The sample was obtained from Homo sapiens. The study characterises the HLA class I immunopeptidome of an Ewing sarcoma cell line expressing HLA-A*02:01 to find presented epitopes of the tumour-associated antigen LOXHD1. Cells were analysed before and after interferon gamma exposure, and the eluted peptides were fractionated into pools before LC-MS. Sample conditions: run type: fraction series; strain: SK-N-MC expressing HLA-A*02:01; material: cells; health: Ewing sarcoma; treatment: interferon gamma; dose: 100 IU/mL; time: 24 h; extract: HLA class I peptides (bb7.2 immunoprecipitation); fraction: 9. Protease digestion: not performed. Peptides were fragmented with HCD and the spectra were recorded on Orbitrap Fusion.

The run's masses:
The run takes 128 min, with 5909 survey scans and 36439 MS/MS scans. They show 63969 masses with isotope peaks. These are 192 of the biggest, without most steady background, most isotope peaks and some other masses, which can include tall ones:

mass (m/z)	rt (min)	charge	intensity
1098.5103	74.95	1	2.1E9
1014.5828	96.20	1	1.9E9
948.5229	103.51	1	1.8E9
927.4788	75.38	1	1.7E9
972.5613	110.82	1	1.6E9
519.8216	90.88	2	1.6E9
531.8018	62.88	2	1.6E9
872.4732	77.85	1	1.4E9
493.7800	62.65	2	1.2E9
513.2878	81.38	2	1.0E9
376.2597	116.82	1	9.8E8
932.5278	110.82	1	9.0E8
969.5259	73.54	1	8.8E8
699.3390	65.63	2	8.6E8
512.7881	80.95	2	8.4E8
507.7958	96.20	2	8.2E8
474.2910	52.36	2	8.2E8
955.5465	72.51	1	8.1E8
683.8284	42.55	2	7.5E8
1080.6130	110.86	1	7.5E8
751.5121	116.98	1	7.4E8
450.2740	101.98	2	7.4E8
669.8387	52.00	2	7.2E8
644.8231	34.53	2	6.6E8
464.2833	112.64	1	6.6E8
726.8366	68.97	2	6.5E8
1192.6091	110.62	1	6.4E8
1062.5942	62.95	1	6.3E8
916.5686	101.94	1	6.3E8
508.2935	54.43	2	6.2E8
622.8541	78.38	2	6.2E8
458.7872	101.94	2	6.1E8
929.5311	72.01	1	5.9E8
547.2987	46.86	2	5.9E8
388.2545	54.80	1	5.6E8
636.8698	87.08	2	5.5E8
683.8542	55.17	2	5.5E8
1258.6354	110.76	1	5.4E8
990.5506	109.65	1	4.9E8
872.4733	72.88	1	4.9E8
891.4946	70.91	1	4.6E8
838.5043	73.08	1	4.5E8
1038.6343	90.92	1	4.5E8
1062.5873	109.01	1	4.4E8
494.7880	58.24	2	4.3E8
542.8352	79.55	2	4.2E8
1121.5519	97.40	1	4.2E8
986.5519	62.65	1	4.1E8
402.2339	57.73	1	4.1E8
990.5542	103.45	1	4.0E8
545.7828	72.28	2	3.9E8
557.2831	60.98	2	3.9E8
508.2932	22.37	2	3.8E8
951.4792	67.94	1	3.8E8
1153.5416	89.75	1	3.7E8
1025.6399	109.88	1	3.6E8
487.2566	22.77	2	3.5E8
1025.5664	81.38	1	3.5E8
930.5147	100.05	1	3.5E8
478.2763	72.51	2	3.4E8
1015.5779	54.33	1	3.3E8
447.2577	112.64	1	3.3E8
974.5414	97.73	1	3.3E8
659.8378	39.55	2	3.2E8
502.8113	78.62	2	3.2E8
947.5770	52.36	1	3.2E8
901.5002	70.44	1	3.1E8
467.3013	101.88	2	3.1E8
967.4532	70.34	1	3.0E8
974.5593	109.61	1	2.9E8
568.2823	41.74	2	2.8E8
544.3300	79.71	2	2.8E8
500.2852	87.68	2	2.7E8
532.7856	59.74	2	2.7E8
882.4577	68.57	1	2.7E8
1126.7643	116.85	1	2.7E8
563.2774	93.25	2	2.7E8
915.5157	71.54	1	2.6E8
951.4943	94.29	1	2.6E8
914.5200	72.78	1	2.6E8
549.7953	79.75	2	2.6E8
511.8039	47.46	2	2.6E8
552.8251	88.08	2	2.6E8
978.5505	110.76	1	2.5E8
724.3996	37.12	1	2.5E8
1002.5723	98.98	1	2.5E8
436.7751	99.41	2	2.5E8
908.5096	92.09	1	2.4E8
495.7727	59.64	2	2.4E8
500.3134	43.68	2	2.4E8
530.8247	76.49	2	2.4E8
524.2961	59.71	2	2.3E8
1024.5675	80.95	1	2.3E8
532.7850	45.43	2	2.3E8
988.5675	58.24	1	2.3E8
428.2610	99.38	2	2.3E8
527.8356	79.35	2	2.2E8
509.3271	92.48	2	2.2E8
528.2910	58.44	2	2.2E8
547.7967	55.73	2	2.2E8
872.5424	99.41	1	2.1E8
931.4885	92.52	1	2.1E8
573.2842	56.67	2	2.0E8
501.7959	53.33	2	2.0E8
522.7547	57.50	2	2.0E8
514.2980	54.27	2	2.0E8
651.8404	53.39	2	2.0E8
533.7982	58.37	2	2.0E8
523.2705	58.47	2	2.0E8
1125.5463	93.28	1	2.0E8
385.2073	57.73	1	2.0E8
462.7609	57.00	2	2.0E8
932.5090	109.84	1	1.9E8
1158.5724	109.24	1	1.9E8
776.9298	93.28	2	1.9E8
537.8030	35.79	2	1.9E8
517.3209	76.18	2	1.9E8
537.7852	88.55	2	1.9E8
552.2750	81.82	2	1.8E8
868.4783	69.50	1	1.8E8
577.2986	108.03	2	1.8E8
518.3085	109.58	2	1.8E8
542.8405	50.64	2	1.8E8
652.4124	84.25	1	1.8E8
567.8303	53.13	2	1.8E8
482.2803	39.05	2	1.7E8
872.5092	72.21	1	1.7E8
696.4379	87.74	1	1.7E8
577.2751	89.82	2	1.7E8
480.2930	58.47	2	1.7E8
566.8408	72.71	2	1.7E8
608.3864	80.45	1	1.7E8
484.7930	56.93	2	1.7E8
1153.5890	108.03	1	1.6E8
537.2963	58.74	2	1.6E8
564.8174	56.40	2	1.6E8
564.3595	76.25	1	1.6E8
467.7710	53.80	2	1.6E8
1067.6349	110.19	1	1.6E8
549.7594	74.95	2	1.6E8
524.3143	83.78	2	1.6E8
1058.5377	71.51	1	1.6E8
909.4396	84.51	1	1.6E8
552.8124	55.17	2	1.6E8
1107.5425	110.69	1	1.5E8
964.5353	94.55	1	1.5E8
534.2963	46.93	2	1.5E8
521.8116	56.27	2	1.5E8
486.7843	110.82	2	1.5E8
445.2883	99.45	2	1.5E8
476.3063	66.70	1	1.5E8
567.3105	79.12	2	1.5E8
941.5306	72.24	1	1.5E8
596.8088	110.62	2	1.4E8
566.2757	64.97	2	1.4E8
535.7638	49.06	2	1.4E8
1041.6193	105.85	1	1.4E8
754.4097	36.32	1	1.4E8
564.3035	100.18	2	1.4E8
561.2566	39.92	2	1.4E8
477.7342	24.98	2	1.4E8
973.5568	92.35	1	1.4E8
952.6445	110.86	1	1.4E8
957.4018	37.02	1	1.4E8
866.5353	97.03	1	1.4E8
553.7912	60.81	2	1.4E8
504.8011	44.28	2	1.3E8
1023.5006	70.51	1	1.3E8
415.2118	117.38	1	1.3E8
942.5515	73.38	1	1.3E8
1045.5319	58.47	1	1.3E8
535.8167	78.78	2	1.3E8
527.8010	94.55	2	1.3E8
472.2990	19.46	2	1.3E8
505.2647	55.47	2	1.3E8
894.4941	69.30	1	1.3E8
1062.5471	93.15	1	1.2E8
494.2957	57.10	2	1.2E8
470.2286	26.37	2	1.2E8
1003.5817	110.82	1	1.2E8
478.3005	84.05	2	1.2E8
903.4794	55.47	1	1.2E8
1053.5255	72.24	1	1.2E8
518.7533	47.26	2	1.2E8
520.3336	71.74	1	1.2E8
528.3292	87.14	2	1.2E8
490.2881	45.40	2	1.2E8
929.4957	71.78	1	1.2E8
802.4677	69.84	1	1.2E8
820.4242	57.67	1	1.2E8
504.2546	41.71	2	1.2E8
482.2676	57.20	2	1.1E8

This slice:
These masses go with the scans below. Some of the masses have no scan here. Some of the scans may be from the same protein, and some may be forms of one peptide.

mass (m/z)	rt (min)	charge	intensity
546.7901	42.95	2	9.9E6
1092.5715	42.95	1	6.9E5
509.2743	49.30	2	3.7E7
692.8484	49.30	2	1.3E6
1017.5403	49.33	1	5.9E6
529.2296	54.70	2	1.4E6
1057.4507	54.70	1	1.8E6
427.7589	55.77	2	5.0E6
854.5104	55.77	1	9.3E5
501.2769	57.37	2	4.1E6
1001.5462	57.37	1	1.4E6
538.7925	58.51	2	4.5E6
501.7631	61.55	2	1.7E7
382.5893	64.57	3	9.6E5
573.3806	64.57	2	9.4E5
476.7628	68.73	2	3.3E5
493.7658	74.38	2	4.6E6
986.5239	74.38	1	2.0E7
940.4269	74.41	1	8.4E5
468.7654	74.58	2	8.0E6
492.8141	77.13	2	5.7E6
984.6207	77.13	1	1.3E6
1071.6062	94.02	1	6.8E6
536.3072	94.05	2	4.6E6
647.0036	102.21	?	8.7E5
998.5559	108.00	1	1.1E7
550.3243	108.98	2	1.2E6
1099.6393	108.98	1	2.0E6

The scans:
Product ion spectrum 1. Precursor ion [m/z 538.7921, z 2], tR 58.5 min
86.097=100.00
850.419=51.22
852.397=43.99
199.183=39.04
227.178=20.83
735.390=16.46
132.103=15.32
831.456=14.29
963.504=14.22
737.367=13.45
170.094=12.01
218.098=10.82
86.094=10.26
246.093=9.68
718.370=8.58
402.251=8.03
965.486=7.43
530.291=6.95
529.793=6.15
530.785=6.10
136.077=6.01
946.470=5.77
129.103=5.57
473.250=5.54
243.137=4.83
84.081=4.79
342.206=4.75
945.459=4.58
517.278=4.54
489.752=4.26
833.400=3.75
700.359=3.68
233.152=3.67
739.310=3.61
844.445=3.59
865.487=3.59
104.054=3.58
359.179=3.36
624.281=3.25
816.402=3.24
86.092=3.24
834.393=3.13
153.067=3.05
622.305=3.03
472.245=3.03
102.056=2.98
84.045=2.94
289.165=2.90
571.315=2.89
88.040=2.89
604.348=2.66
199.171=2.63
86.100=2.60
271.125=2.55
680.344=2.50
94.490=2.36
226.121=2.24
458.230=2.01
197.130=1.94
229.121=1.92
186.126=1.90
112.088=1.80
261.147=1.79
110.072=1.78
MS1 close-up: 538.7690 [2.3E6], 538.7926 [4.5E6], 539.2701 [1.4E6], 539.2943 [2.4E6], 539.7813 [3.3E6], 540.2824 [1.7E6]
Peptide: ILDMRTNTI, 99%
Source protein: DDB1- and CUL4-associated factor 13 (DCAF13, Q9NV06)
Assigned peaks: {"86.097": "L/I immonium", "88.040": "D immonium", "104.054": "M immonium", "112.088": "R-NH3 immonium", "132.103": "y1", "199.183": "a2", "227.178": "b2", "229.121": "int(LD)", "233.152": "y2", "342.206": "b3", "473.250": "b4", "529.793": "prec-H2O++", "530.291": "prec-H2O++ 13C", "604.348": "y5", "718.370": "y6-NH3", "735.390": "y6", "833.400": "y7-NH3", "844.445": "b7", "850.419": "y7", "946.470": "y8-NH3", "963.504": "y8"}
Probably co-isolated: LLDGYDNRL (2+), giving y3 402.251, y4 517.278, y5 680.344, y6 737.367, y7 852.397, y8 965.486

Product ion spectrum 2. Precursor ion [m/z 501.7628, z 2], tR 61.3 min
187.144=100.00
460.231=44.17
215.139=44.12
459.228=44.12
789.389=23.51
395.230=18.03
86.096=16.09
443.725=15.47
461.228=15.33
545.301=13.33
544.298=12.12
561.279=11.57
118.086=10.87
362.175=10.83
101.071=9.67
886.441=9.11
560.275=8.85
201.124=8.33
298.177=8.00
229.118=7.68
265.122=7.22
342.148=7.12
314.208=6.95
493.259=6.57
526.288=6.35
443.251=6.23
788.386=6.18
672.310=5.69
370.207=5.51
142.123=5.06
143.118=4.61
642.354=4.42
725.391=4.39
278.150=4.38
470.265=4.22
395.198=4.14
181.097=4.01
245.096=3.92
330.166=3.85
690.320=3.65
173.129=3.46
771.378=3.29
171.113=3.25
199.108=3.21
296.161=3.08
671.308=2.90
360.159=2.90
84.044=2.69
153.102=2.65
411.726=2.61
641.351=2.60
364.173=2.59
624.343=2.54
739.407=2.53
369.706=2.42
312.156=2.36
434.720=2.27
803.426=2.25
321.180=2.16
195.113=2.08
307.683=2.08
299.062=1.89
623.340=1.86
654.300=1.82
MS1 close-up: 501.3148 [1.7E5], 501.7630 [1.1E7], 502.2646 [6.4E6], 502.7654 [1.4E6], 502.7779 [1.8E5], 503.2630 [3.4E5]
Peptide: TIVETPPM[+15.9949]V, 99%
Source protein: Large ribosomal subunit protein uL3 (RPL3, P39023)
Assigned peaks: {"84.044": "E-H2O immonium", "86.096": "L/I immonium", "118.086": "y1", "171.113": "int(TP-CO)", "181.097": "int(TP-H2O)", "187.144": "a2", "195.113": "int(PP)", "199.108": "int(TP)", "201.124": "y2-CH4SO", "215.139": "b2", "229.118": "int(VE)", "245.096": "int(PM[+15.9949])", "265.122": "y2", "278.150": "int(TPP-H2O)", "296.161": "int(TPP)", "298.177": "y3-CH4SO", "312.156": "int(VET-H2O)", "314.208": "b3", "330.166": "int(VET)", "342.148": "int(PPM[+15.9949])", "362.175": "y3", "395.230": "y4-CH4SO", "443.251": "b4", "459.228": "y4", "526.288": "b5-H2O", "544.298": "b5", "560.275": "y5", "623.340": "b6-H2O", "641.351": "b6", "671.308": "y6-H2O", "788.386": "y7"}

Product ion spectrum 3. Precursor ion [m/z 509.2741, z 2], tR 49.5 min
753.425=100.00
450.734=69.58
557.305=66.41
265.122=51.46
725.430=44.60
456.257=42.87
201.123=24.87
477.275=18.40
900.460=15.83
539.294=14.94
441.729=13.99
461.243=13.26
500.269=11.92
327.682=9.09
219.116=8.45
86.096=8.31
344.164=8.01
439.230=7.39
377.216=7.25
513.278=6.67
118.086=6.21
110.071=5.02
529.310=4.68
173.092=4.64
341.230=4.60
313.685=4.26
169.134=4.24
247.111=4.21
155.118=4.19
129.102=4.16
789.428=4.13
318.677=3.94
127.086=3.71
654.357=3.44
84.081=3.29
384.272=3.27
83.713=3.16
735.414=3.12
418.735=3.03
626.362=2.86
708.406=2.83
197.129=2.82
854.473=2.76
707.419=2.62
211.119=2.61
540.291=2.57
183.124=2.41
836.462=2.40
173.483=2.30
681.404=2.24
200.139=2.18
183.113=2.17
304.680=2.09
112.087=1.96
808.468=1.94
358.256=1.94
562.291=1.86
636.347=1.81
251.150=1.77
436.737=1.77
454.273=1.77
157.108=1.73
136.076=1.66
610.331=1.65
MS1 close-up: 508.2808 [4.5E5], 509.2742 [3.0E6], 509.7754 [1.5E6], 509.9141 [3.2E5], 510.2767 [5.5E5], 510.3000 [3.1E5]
Peptide: RALDTPVM[+15.9949]V, 99%
Source protein: DDB1- and CUL4-associated factor 13 (DCAF13, Q9NV06)
Assigned peaks: {"86.096": "L/I immonium", "112.087": "R-NH3 immonium", "118.086": "y1", "169.134": "int(PV-CO)", "197.129": "int(PV)", "201.123": "y2-CH4SO", "211.119": "b2-NH3", "247.111": "y2-H2O", "265.122": "y2", "318.677": "b6-H2O++", "327.682": "b6++", "341.230": "b3", "344.164": "int(PVM[+15.9949])", "377.216": "b7++", "439.230": "b4-NH3", "441.729": "b8-H2O++", "450.734": "b8++", "456.257": "b4", "461.243": "y4", "477.275": "prec-CH4SO++", "500.269": "prec-H2O++", "529.310": "a5", "539.294": "b5-H2O", "557.305": "b5", "562.291": "y5", "626.362": "a6", "636.347": "b6-H2O", "654.357": "b6", "725.430": "a7", "735.414": "b7-H2O", "753.425": "b7", "836.462": "b8-CH4SO", "900.460": "b8"}

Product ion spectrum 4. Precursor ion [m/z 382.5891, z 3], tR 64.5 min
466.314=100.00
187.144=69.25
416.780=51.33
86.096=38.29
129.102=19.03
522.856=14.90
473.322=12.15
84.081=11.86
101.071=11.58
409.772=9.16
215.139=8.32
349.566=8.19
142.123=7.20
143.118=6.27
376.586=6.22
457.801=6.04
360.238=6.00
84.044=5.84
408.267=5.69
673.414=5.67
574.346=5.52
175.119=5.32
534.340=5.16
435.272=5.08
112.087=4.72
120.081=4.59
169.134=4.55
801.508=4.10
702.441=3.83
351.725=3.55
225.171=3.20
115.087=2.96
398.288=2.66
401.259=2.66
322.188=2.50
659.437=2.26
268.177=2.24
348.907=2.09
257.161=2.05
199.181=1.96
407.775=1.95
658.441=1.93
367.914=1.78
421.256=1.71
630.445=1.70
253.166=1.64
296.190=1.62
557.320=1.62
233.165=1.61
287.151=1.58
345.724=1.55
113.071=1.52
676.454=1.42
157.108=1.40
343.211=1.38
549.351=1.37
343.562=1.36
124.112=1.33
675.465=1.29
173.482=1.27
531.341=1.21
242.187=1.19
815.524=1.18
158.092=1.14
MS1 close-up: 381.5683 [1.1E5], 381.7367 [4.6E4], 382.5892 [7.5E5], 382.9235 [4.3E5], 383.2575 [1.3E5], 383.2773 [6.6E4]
Peptide: TILKRLFRV, 99%
Source protein: MOB kinase activator 1A (MOB1A, Q9H8S9) (or a close relative)
Assigned peaks: {"84.081": "K-NH3 immonium", "86.096": "L/I immonium", "112.087": "R-NH3 immonium", "120.081": "F immonium", "187.144": "a2", "215.139": "b2", "242.187": "int(LK)", "257.161": "y2-NH3", "345.724": "y5++", "348.907": "y8+++", "376.586": "prec-H2O+++", "398.288": "int(LKR)", "401.259": "y6-NH3++", "409.772": "y6++", "421.256": "y3", "457.801": "y7-NH3++", "466.314": "y7++", "522.856": "y8++", "534.340": "y4", "673.414": "y5-NH3", "801.508": "y6-NH3"}

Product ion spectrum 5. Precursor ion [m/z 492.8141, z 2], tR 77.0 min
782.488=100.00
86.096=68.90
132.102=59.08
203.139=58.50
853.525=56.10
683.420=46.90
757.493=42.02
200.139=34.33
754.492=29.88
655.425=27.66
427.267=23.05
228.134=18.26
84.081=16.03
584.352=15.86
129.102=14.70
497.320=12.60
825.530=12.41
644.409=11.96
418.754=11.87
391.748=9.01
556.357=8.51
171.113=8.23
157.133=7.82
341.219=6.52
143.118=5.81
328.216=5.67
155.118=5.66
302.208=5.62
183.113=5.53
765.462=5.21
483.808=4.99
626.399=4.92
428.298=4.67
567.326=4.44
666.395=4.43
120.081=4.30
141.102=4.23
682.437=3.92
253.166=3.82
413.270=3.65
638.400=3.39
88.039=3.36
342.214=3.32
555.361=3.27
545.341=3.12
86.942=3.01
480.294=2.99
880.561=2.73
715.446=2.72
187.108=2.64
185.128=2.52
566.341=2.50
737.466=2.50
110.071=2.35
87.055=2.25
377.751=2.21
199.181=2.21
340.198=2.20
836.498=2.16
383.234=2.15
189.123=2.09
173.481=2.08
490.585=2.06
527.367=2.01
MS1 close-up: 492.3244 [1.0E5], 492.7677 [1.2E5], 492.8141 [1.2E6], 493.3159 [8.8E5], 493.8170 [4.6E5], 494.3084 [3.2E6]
Peptide: NLLRSVVAL, 99%
Source protein: DNA ligase 1 (LIG1, P18858)
Assigned peaks: {"86.096": "L/I immonium", "87.055": "a1", "132.102": "y1", "143.118": "int(VA-CO)", "171.113": "int(VA)", "185.128": "y2-H2O", "187.108": "int(SV)", "200.139": "a2", "203.139": "y2", "228.134": "b2", "302.208": "y3", "341.219": "b3", "342.214": "b6++", "383.234": "b7-NH3++", "391.748": "b7++", "418.754": "b8-NH3++", "427.267": "b8++", "480.294": "b4-NH3", "483.808": "prec-H2O++", "497.320": "b4", "556.357": "a5", "566.341": "b5-H2O", "567.326": "b5-NH3", "584.352": "b5", "626.399": "y6-H2O", "644.409": "y6", "655.425": "a6", "666.395": "b6-NH3", "683.420": "b6", "754.492": "a7", "757.493": "y7", "765.462": "b7-NH3", "782.488": "b7", "825.530": "a8", "836.498": "b8-NH3", "853.525": "b8"}

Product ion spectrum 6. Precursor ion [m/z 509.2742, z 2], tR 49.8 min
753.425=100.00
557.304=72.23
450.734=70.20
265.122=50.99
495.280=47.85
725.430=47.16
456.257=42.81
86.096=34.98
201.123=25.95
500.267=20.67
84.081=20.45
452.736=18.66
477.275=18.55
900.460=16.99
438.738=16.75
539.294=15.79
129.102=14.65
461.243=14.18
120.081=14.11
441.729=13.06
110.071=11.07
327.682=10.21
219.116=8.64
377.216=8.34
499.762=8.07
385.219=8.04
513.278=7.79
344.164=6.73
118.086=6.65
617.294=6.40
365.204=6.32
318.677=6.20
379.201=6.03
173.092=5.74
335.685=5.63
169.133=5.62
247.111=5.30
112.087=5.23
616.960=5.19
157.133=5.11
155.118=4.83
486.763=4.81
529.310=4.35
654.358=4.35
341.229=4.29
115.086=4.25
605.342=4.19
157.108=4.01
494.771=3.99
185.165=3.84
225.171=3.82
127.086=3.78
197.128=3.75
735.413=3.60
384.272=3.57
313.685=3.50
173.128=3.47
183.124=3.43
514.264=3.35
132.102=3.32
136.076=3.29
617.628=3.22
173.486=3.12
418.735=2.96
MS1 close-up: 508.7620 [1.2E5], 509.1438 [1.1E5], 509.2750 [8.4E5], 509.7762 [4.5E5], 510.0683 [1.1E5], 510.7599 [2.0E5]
Same precursor as scan 3 and at about the same time. The peaks in common include scan 3's b6++, b7, b7++, b8, b8++, y1, y2 and y4.
Peptide: RALDTPVM[+15.9949]V, 99%
Source protein: DDB1- and CUL4-associated factor 13 (DCAF13, Q9NV06)
Assigned peaks: {"86.096": "L/I immonium", "112.087": "R-NH3 immonium", "118.086": "y1", "169.133": "int(PV-CO)", "197.128": "int(PV)", "201.123": "y2-CH4SO", "247.111": "y2-H2O", "265.122": "y2", "318.677": "b6-H2O++", "327.682": "b6++", "341.229": "b3", "344.164": "int(PVM[+15.9949])", "377.216": "b7++", "441.729": "b8-H2O++", "450.734": "b8++", "456.257": "b4", "461.243": "y4", "477.275": "prec-CH4SO++", "500.267": "prec-H2O++", "529.310": "a5", "539.294": "b5-H2O", "557.304": "b5", "654.358": "b6", "725.430": "a7", "735.413": "b7-H2O", "753.425": "b7", "900.460": "b8"}

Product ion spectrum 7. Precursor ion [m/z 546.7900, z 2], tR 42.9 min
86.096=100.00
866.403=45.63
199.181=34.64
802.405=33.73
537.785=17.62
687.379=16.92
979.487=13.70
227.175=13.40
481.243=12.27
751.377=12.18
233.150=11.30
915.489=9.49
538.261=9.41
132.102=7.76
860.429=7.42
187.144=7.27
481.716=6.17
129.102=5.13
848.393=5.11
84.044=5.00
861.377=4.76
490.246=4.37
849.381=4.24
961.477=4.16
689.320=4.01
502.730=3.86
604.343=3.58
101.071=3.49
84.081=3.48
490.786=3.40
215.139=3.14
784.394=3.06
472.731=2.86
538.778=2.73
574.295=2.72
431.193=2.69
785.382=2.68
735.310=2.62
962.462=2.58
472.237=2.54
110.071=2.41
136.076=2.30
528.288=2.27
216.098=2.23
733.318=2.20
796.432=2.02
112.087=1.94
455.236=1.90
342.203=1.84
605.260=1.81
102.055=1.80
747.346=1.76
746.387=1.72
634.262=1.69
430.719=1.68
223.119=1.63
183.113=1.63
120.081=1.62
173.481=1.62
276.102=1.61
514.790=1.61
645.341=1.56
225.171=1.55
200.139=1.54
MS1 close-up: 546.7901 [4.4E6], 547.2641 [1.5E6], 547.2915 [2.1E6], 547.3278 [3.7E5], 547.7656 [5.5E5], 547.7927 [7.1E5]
Against scan 1, the neutral mass is about 16.00 Da heavier. The peaks in common include scan 1's b2, b3, y1, y2 and y5. Moved by the same mass: scan 1's b7 to 860.429, y6 to 751.377, y7 to 866.403, y8 to 979.487.
Peptide: ILDM[+15.9949]RTNTI, 99%
Source protein: DDB1- and CUL4-associated factor 13 (DCAF13, Q9NV06)
Assigned peaks: {"86.096": "L/I immonium", "112.087": "R-NH3 immonium", "132.102": "y1", "199.181": "a2", "215.139": "y2-H2O", "216.098": "int(TN)", "227.175": "b2", "233.150": "y2", "342.203": "b3", "430.719": "b7++", "472.237": "b8-H2O++", "472.731": "b8-NH3++", "481.243": "b8++", "490.246": "y8++", "514.790": "prec-CH4SO++", "537.785": "prec-H2O++", "604.343": "y5", "645.341": "b5", "687.379": "y6-CH4SO", "746.387": "b6", "751.377": "y6", "796.432": "b7-CH4SO", "802.405": "y7-CH4SO", "848.393": "y7-H2O", "849.381": "y7-NH3", "860.429": "b7", "866.403": "y7", "915.489": "y8-CH4SO", "961.477": "b8", "962.462": "y8-NH3", "979.487": "y8"}

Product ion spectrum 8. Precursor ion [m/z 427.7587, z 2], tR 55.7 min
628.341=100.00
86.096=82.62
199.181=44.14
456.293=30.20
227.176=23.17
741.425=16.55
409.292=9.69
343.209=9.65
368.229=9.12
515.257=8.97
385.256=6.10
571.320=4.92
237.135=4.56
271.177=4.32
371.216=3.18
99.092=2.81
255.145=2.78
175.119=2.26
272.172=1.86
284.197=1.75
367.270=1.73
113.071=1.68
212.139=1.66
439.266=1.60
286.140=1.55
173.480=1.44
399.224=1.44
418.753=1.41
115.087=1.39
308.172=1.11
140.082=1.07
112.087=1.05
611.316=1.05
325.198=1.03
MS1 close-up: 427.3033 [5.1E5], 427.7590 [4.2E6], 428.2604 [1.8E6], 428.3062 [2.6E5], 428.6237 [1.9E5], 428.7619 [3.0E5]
Peptide: LLGDAPRL, 99%
Source protein: Zinc finger and BTB domain-containing protein 9 (ZBTB9, Q96C00)
Assigned peaks: {"86.096": "L/I immonium", "112.087": "R-NH3 immonium", "199.181": "a2", "227.176": "b2", "271.177": "y2-NH3", "284.197": "b3", "286.140": "int(LGD)", "325.198": "int(APR)", "368.229": "y3-NH3", "371.216": "y7++", "385.256": "y3", "399.224": "b4", "418.753": "prec-H2O++", "439.266": "y4-NH3", "456.293": "y4", "571.320": "y5", "611.316": "y6-NH3", "628.341": "y6", "741.425": "y7"}

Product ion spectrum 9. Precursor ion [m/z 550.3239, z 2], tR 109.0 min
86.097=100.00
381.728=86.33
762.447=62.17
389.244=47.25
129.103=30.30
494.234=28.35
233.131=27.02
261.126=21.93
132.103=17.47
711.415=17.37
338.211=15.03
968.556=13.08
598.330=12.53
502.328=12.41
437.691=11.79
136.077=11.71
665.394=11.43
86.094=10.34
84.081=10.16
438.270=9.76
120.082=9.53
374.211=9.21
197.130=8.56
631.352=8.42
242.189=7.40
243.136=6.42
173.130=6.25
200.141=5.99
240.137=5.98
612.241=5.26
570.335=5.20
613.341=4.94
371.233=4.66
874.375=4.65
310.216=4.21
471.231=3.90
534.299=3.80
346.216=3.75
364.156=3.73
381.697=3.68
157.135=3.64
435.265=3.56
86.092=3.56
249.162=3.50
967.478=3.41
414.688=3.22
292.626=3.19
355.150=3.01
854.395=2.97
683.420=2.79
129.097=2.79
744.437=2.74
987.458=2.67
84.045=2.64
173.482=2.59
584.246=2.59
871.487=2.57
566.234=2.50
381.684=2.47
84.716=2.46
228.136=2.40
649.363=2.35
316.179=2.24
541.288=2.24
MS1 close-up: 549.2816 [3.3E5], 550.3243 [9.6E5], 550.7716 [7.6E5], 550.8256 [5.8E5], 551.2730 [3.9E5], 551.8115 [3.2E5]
Peptide: [-17.0265]-QILPYIKEL, 99%
Source protein: Serine/threonine-protein phosphatase 2A 65 kDa regulatory subunit A beta isoform (PPP2R1B, P30154)
Assigned peaks: {"84.045": "a1", "84.081": "K-NH3 immonium", "86.097": "L/I immonium", "132.103": "y1", "136.077": "Y immonium", "197.130": "a2", "233.131": "int(PY-CO)", "242.189": "int(IK)", "243.136": "y2-H2O", "261.126": "int(PY)", "310.216": "a3", "338.211": "b3", "371.233": "y3-H2O", "374.211": "int(LPY)", "381.728": "y6++", "389.244": "y3", "435.265": "b4", "438.270": "y7++", "502.328": "y4", "534.299": "int(YIKE)", "570.335": "a5", "598.330": "b5", "631.352": "int(PYIKE)", "665.394": "y5", "683.420": "a6", "711.415": "b6", "744.437": "y6-H2O", "762.447": "y6", "968.556": "b8"}

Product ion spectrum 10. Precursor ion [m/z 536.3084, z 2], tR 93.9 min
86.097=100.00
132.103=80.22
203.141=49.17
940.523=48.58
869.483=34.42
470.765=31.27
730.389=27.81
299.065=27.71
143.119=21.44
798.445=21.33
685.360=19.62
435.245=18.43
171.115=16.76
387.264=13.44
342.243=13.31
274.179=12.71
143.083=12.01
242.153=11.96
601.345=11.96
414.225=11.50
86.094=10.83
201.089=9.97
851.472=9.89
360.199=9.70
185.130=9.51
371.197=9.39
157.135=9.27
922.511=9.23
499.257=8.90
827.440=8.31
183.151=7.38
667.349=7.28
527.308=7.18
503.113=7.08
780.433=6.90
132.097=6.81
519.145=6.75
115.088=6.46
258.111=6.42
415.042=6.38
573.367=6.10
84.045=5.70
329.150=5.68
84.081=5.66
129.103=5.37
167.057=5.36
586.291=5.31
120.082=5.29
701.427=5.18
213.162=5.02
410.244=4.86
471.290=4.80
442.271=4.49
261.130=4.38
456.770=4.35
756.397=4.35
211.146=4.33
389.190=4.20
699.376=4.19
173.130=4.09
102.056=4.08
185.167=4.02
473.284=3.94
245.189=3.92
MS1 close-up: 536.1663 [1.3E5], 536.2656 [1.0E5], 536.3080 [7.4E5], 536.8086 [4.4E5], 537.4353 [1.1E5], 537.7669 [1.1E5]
Peptide: GLAEQSVLAAL, 99%
Source protein: DNA ligase 1 (LIG1, P18858)
Assigned peaks: {"84.045": "E-H2O immonium", "86.097": "L/I immonium", "102.056": "E immonium", "115.088": "int(AA-CO)", "132.103": "y1", "143.083": "int(AA)", "143.119": "a2", "171.115": "b2", "185.130": "y2-H2O", "185.167": "int(VL-CO)", "201.089": "int(AE)", "203.141": "y2", "213.162": "int(VL)", "242.153": "b3", "258.111": "int(EQ)", "274.179": "y3", "329.150": "int(AEQ)", "371.197": "b4", "387.264": "y4", "499.257": "b5", "527.308": "prec-H2O++", "573.367": "y6", "586.291": "b6", "667.349": "b7-H2O", "685.360": "b7", "701.427": "y7", "780.433": "b8-H2O", "798.445": "b8", "851.472": "b9-H2O", "869.483": "b9", "922.511": "b10-H2O", "940.523": "b10"}

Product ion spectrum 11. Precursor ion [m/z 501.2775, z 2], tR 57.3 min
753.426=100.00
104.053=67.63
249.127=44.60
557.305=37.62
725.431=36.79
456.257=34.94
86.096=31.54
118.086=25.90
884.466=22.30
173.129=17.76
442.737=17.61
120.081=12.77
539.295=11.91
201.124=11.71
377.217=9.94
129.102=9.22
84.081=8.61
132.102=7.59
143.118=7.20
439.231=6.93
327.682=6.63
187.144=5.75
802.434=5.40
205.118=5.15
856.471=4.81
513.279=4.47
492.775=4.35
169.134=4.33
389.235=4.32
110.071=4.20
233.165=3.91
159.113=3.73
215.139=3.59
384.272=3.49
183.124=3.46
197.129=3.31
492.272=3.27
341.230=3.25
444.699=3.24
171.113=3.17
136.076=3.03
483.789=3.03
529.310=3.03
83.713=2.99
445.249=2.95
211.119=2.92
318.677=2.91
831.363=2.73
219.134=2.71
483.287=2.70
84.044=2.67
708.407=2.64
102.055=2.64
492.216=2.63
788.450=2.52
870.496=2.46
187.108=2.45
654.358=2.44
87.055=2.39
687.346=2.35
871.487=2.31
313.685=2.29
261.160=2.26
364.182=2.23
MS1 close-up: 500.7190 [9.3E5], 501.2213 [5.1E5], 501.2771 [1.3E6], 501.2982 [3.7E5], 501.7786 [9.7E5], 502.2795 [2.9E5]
Compared with scan 3, this peptide measures about 15.99 Da lighter. Shared peaks include that scan's b3, b4, b5, b6, b6++, b7, b7++ and y1. Shifted by that mass, divided by the ion's charge: that scan's b8 to 884.466, b8++ to 442.737, y2 to 249.127, y4 to 445.249.
Peptide: RALDTPVMV, 99%
Source protein: DDB1- and CUL4-associated factor 13 (DCAF13, Q9NV06)
Assigned peaks: {"86.096": "L/I immonium", "104.053": "M immonium", "118.086": "y1", "169.134": "int(PV-CO)", "197.129": "int(PV)", "211.119": "b2-NH3", "249.127": "y2", "318.677": "b6-H2O++", "327.682": "b6++", "341.230": "b3", "377.217": "b7++", "439.231": "b4-NH3", "442.737": "b8++", "445.249": "y4", "456.257": "b4", "492.272": "prec-H2O++", "529.310": "a5", "539.295": "b5-H2O", "557.305": "b5", "654.358": "b6", "725.431": "a7", "753.426": "b7", "856.471": "a8", "884.466": "b8"}

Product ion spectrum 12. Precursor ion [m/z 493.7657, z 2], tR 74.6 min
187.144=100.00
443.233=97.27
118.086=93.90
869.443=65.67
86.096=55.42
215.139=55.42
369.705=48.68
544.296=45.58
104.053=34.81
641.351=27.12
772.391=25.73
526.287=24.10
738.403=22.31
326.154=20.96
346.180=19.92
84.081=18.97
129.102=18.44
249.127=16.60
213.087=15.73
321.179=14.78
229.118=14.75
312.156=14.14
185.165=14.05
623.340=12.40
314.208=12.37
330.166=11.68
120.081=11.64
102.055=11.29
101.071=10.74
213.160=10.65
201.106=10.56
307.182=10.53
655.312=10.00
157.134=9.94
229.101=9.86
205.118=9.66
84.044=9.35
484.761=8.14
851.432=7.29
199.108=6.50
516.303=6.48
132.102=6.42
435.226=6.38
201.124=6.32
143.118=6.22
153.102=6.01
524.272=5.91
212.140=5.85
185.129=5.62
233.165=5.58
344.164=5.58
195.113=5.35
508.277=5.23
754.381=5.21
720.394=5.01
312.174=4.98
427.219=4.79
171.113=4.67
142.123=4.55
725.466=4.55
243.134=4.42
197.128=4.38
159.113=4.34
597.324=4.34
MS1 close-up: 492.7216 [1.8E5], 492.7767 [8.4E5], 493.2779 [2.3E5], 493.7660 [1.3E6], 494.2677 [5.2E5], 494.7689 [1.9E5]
Against scan 2, this peptide measures about 15.99 Da lighter. The peaks in common include that scan's b2, b3, b5, b6 and y1. Moved by the same mass: scan 2's y2 to 249.127, y3 to 346.180, y4 to 443.233, y7 to 772.391.
Peptide: TIVETPPMV, 99%
Source protein: Large ribosomal subunit protein uL3 (RPL3, P39023)
Assigned peaks: {"84.044": "E-H2O immonium", "86.096": "L/I immonium", "102.055": "E immonium", "104.053": "M immonium", "118.086": "y1", "171.113": "int(TP-CO)", "185.165": "int(IV-CO)", "187.144": "a2", "195.113": "int(PP)", "197.128": "b2-H2O", "199.108": "int(TP)", "201.106": "int(PM-CO)", "201.124": "int(VE-CO)", "213.160": "int(IV)", "215.139": "b2", "229.101": "int(PM)", "229.118": "int(VE)", "249.127": "y2", "312.156": "int(VET-H2O)", "314.208": "b3", "326.154": "int(PPM)", "330.166": "int(VET)", "346.180": "y3", "427.219": "int(VETP)", "443.233": "y4", "484.761": "prec-H2O++", "516.303": "a5", "526.287": "b5-H2O", "544.296": "b5", "623.340": "b6-H2O", "641.351": "b6", "655.312": "y6-H2O", "720.394": "b7-H2O", "738.403": "b7", "754.381": "y7-H2O", "772.391": "y7", "851.432": "b8-H2O", "869.443": "b8"}

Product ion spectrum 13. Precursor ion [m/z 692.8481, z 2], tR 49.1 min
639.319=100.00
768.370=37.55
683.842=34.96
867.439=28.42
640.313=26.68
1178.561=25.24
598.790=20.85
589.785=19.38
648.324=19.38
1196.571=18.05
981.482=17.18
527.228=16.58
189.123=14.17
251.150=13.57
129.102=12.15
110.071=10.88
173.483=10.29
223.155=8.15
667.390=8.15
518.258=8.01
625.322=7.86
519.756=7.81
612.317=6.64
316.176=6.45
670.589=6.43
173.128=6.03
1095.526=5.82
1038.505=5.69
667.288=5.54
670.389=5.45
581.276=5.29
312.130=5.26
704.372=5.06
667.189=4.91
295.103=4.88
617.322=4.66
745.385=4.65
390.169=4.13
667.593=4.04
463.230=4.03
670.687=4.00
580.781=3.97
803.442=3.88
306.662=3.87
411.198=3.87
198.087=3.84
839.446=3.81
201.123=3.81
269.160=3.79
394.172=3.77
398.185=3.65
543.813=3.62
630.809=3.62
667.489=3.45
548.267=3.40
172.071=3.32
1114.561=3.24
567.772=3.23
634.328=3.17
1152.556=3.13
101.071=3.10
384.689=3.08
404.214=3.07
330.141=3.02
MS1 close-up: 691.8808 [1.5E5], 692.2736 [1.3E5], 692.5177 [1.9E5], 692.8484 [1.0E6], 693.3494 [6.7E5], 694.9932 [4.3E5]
Peptide: HLM[+15.9949]EIQVNGGTVA, 99%
Source protein: Large ribosomal subunit protein uL3 (RPL3, P39023)
Assigned peaks: {"101.071": "Q immonium", "110.071": "H immonium", "172.071": "int(NG)", "173.128": "int(TV-CO)", "189.123": "y2", "201.123": "int(TV)", "223.155": "a2", "251.150": "b2", "330.141": "int(NGGT)", "384.689": "b6++", "390.169": "int(LM[+15.9949]E)", "398.185": "b3", "404.214": "y5", "463.230": "b4-CH4SO", "518.258": "y6", "519.756": "b9++", "527.228": "b4", "548.267": "b10++", "589.785": "b11-H2O++", "598.790": "b11++", "612.317": "a5", "617.322": "y7", "639.319": "b12-H2O++", "640.313": "b5", "648.324": "b12++", "683.842": "prec-H2O++", "704.372": "b6-CH4SO", "745.385": "y8", "768.370": "b6", "803.442": "b7-CH4SO", "839.446": "a7", "867.439": "b7", "981.482": "b8", "1038.505": "b9", "1095.526": "b10", "1178.561": "b11-H2O", "1196.571": "b11"}

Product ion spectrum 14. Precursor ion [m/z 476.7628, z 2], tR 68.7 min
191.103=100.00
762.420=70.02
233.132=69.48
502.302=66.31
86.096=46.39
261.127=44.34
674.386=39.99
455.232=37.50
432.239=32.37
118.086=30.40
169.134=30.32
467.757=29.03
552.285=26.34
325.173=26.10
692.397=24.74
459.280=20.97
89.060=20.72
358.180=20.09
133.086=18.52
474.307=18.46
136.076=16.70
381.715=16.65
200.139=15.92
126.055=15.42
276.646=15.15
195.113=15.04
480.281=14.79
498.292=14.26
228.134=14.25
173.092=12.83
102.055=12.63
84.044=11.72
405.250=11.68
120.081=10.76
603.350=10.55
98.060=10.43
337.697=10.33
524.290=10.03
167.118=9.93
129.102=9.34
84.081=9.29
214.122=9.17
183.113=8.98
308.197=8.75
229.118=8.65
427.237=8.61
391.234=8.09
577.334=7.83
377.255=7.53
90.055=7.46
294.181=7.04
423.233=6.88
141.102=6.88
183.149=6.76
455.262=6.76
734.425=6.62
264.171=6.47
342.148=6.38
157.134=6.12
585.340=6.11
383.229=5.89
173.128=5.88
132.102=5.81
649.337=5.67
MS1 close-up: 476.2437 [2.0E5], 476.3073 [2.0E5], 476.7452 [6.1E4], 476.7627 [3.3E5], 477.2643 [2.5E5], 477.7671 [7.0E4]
Peptide: M[+15.9949]LPPPPLTA, 99%
Source protein: DNA ligase 1 (LIG1, P18858)
Assigned peaks: {"86.096": "L/I immonium", "90.055": "y1", "167.118": "int(PP-CO)", "173.092": "y2-H2O", "191.103": "y2", "195.113": "int(PP)", "233.132": "a2", "261.127": "b2", "294.181": "b3-CH4SO", "308.197": "int(LPP)", "358.180": "b3", "383.229": "y4-H2O", "391.234": "b4-CH4SO", "405.250": "int(LPPP)", "427.237": "a4", "455.232": "b4", "467.757": "prec-H2O++", "480.281": "y5-H2O", "498.292": "y5", "502.302": "int(PPPPL)", "524.290": "a5", "552.285": "b5", "577.334": "y6-H2O", "585.340": "b6-CH4SO", "603.350": "int(PPPPLT)", "649.337": "b6", "674.386": "y7-H2O", "692.397": "y7", "734.425": "a7", "762.420": "b7"}

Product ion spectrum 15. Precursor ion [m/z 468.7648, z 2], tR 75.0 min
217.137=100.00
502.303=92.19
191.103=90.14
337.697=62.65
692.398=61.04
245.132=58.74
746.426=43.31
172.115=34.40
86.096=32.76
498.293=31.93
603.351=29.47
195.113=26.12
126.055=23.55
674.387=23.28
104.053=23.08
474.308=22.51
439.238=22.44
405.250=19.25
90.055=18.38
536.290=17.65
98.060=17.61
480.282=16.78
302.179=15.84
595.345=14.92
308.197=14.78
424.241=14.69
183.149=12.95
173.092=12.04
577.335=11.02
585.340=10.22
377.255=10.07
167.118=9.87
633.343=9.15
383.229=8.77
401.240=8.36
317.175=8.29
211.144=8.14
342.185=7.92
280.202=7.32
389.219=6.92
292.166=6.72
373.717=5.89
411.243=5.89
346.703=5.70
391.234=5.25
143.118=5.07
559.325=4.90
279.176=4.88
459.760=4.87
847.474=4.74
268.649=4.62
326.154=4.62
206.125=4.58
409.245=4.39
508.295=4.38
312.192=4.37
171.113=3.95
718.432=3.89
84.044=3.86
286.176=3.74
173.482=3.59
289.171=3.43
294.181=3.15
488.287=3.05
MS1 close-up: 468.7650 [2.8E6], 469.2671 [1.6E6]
Against scan 14, this peptide measures about 16.00 Da lighter. Shared peaks include scan 14's y1, y2, y5 and y7. Shifted by that mass: scan 14's b2 to 245.132, b3 to 342.185, b4 to 439.238, b5 to 536.290, b6 to 633.343.
Peptide: MLPPPPLTA, 99%
Source protein: DNA ligase 1 (LIG1, P18858)
Assigned peaks: {"86.096": "L/I immonium", "90.055": "y1", "104.053": "M immonium", "167.118": "int(PP-CO)", "173.092": "y2-H2O", "183.149": "int(LP-CO)", "191.103": "y2", "195.113": "int(PP)", "211.144": "int(LP)", "217.137": "a2", "245.132": "b2", "286.176": "y3-H2O", "292.166": "int(PPP)", "294.181": "int(PLT-H2O)", "308.197": "int(LPP)", "312.192": "int(PLT)", "342.185": "b3", "383.229": "y4-H2O", "389.219": "int(PPPP)", "401.240": "y4", "405.250": "int(LPPP)", "409.245": "int(PPLT)", "411.243": "a4", "439.238": "b4", "459.760": "prec-H2O++", "480.282": "y5-H2O", "498.293": "y5", "502.303": "int(PPPPL)", "508.295": "a5", "536.290": "b5", "577.335": "y6-H2O", "595.345": "y6", "603.351": "int(PPPPLT)", "633.343": "b6", "674.387": "y7-H2O", "692.398": "y7", "718.432": "a7", "746.426": "b7", "847.474": "b8"}

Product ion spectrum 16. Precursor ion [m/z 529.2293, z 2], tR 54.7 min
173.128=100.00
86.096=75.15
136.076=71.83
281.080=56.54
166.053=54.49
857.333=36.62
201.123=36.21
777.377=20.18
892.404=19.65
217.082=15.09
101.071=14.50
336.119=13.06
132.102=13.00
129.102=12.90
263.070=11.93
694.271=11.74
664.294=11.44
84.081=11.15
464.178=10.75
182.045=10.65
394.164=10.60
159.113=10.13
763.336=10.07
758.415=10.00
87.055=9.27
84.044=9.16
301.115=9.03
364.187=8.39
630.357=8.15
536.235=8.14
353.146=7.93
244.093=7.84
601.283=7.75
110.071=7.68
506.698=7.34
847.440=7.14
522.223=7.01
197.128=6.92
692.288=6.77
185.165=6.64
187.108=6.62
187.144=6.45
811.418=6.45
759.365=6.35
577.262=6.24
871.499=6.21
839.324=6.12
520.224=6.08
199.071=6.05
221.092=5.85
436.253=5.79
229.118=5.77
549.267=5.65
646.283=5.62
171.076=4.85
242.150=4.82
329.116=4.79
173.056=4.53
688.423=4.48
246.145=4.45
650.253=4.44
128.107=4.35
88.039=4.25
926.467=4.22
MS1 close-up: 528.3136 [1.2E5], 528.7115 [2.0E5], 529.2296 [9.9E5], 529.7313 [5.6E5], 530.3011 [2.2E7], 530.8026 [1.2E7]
Peptide: SLYGDQIDM[+15.9949], 99%
Source protein: Isochorismatase domain-containing protein 1 (ISOC1, Q96CN7)
Assigned peaks: {"84.044": "Q-NH3 immonium", "86.096": "L/I immonium", "88.039": "D immonium", "101.071": "Q immonium", "136.076": "Y immonium", "166.053": "y1", "173.056": "int(GD)", "173.128": "a2", "201.123": "b2", "217.082": "y2-CH4SO", "221.092": "int(YG)", "229.118": "int(ID)", "242.150": "int(QI)", "244.093": "int(DQ)", "263.070": "y2-H2O", "281.080": "y2", "301.115": "int(GDQ)", "336.119": "int(YGD)", "364.187": "b3", "394.164": "y3", "464.178": "int(YGDQ)", "520.224": "prec-H2O++", "522.223": "y4", "536.235": "b5", "646.283": "b6-H2O", "664.294": "b6", "694.271": "y6", "759.365": "b7-H2O", "777.377": "b7", "839.324": "y7-H2O", "857.333": "y7", "892.404": "b8"}

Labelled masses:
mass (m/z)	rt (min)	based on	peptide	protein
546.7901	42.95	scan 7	ILDM[+15.9949]RTNTI	DCAF13
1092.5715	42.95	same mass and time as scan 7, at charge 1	ILDM[+15.9949]RTNTI	DCAF13
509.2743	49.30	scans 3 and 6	RALDTPVM[+15.9949]V	DCAF13
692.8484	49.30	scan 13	HLM[+15.9949]EIQVNGGTVA	RPL3
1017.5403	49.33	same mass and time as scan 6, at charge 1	RALDTPVM[+15.9949]V	DCAF13
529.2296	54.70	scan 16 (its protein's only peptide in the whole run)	SLYGDQIDM[+15.9949]	ISOC1 (rests on one peptide)
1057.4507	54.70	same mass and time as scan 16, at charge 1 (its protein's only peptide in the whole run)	SLYGDQIDM[+15.9949]	ISOC1 (rests on one peptide)
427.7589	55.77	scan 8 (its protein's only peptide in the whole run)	LLGDAPRL	ZBTB9 (rests on one peptide)
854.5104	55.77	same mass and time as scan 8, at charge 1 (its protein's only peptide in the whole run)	LLGDAPRL	ZBTB9 (rests on one peptide)
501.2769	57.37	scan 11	RALDTPVMV	DCAF13
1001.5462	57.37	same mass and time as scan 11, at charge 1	RALDTPVMV	DCAF13
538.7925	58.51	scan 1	ILDMRTNTI	DCAF13
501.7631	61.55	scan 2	TIVETPPM[+15.9949]V	RPL3
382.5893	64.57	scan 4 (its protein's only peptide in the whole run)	TILKRLFRV	MOB1A (or a close relative) (rests on one peptide)
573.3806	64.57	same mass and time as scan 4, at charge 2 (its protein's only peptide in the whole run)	TILKRLFRV	MOB1A (or a close relative) (rests on one peptide)
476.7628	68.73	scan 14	M[+15.9949]LPPPPLTA	LIG1
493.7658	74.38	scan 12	TIVETPPMV	RPL3
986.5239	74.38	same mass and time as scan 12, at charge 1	TIVETPPMV	RPL3
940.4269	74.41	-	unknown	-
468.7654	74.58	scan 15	MLPPPPLTA	LIG1
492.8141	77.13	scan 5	NLLRSVVAL	LIG1
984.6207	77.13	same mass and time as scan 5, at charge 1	NLLRSVVAL	LIG1
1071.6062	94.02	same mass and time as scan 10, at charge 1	GLAEQSVLAAL	LIG1
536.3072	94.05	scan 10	GLAEQSVLAAL	LIG1
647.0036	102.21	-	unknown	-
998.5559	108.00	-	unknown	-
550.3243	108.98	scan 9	[-17.0265]-QILPYIKEL	PPP2R1B
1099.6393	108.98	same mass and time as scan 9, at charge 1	[-17.0265]-QILPYIKEL	PPP2R1B

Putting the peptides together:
- Scans 1, 3, 6, 7 and 11: 2 peptides of DDB1- and CUL4-associated factor 13 (DCAF13, Q9NV06). These scans cover residues 236-244 and 269-277 of its 445 residues.
- Scans 2, 12 and 13: 2 peptides of Large ribosomal subunit protein uL3 (RPL3, P39023). These scans cover residues 77-85 and 179-191 of its 403 residues.
- Scans 5, 10, 14 and 15: 3 peptides of DNA ligase 1 (LIG1, P18858). These scans cover residues 314-322, 393-401 and 453-463 of its 919 residues.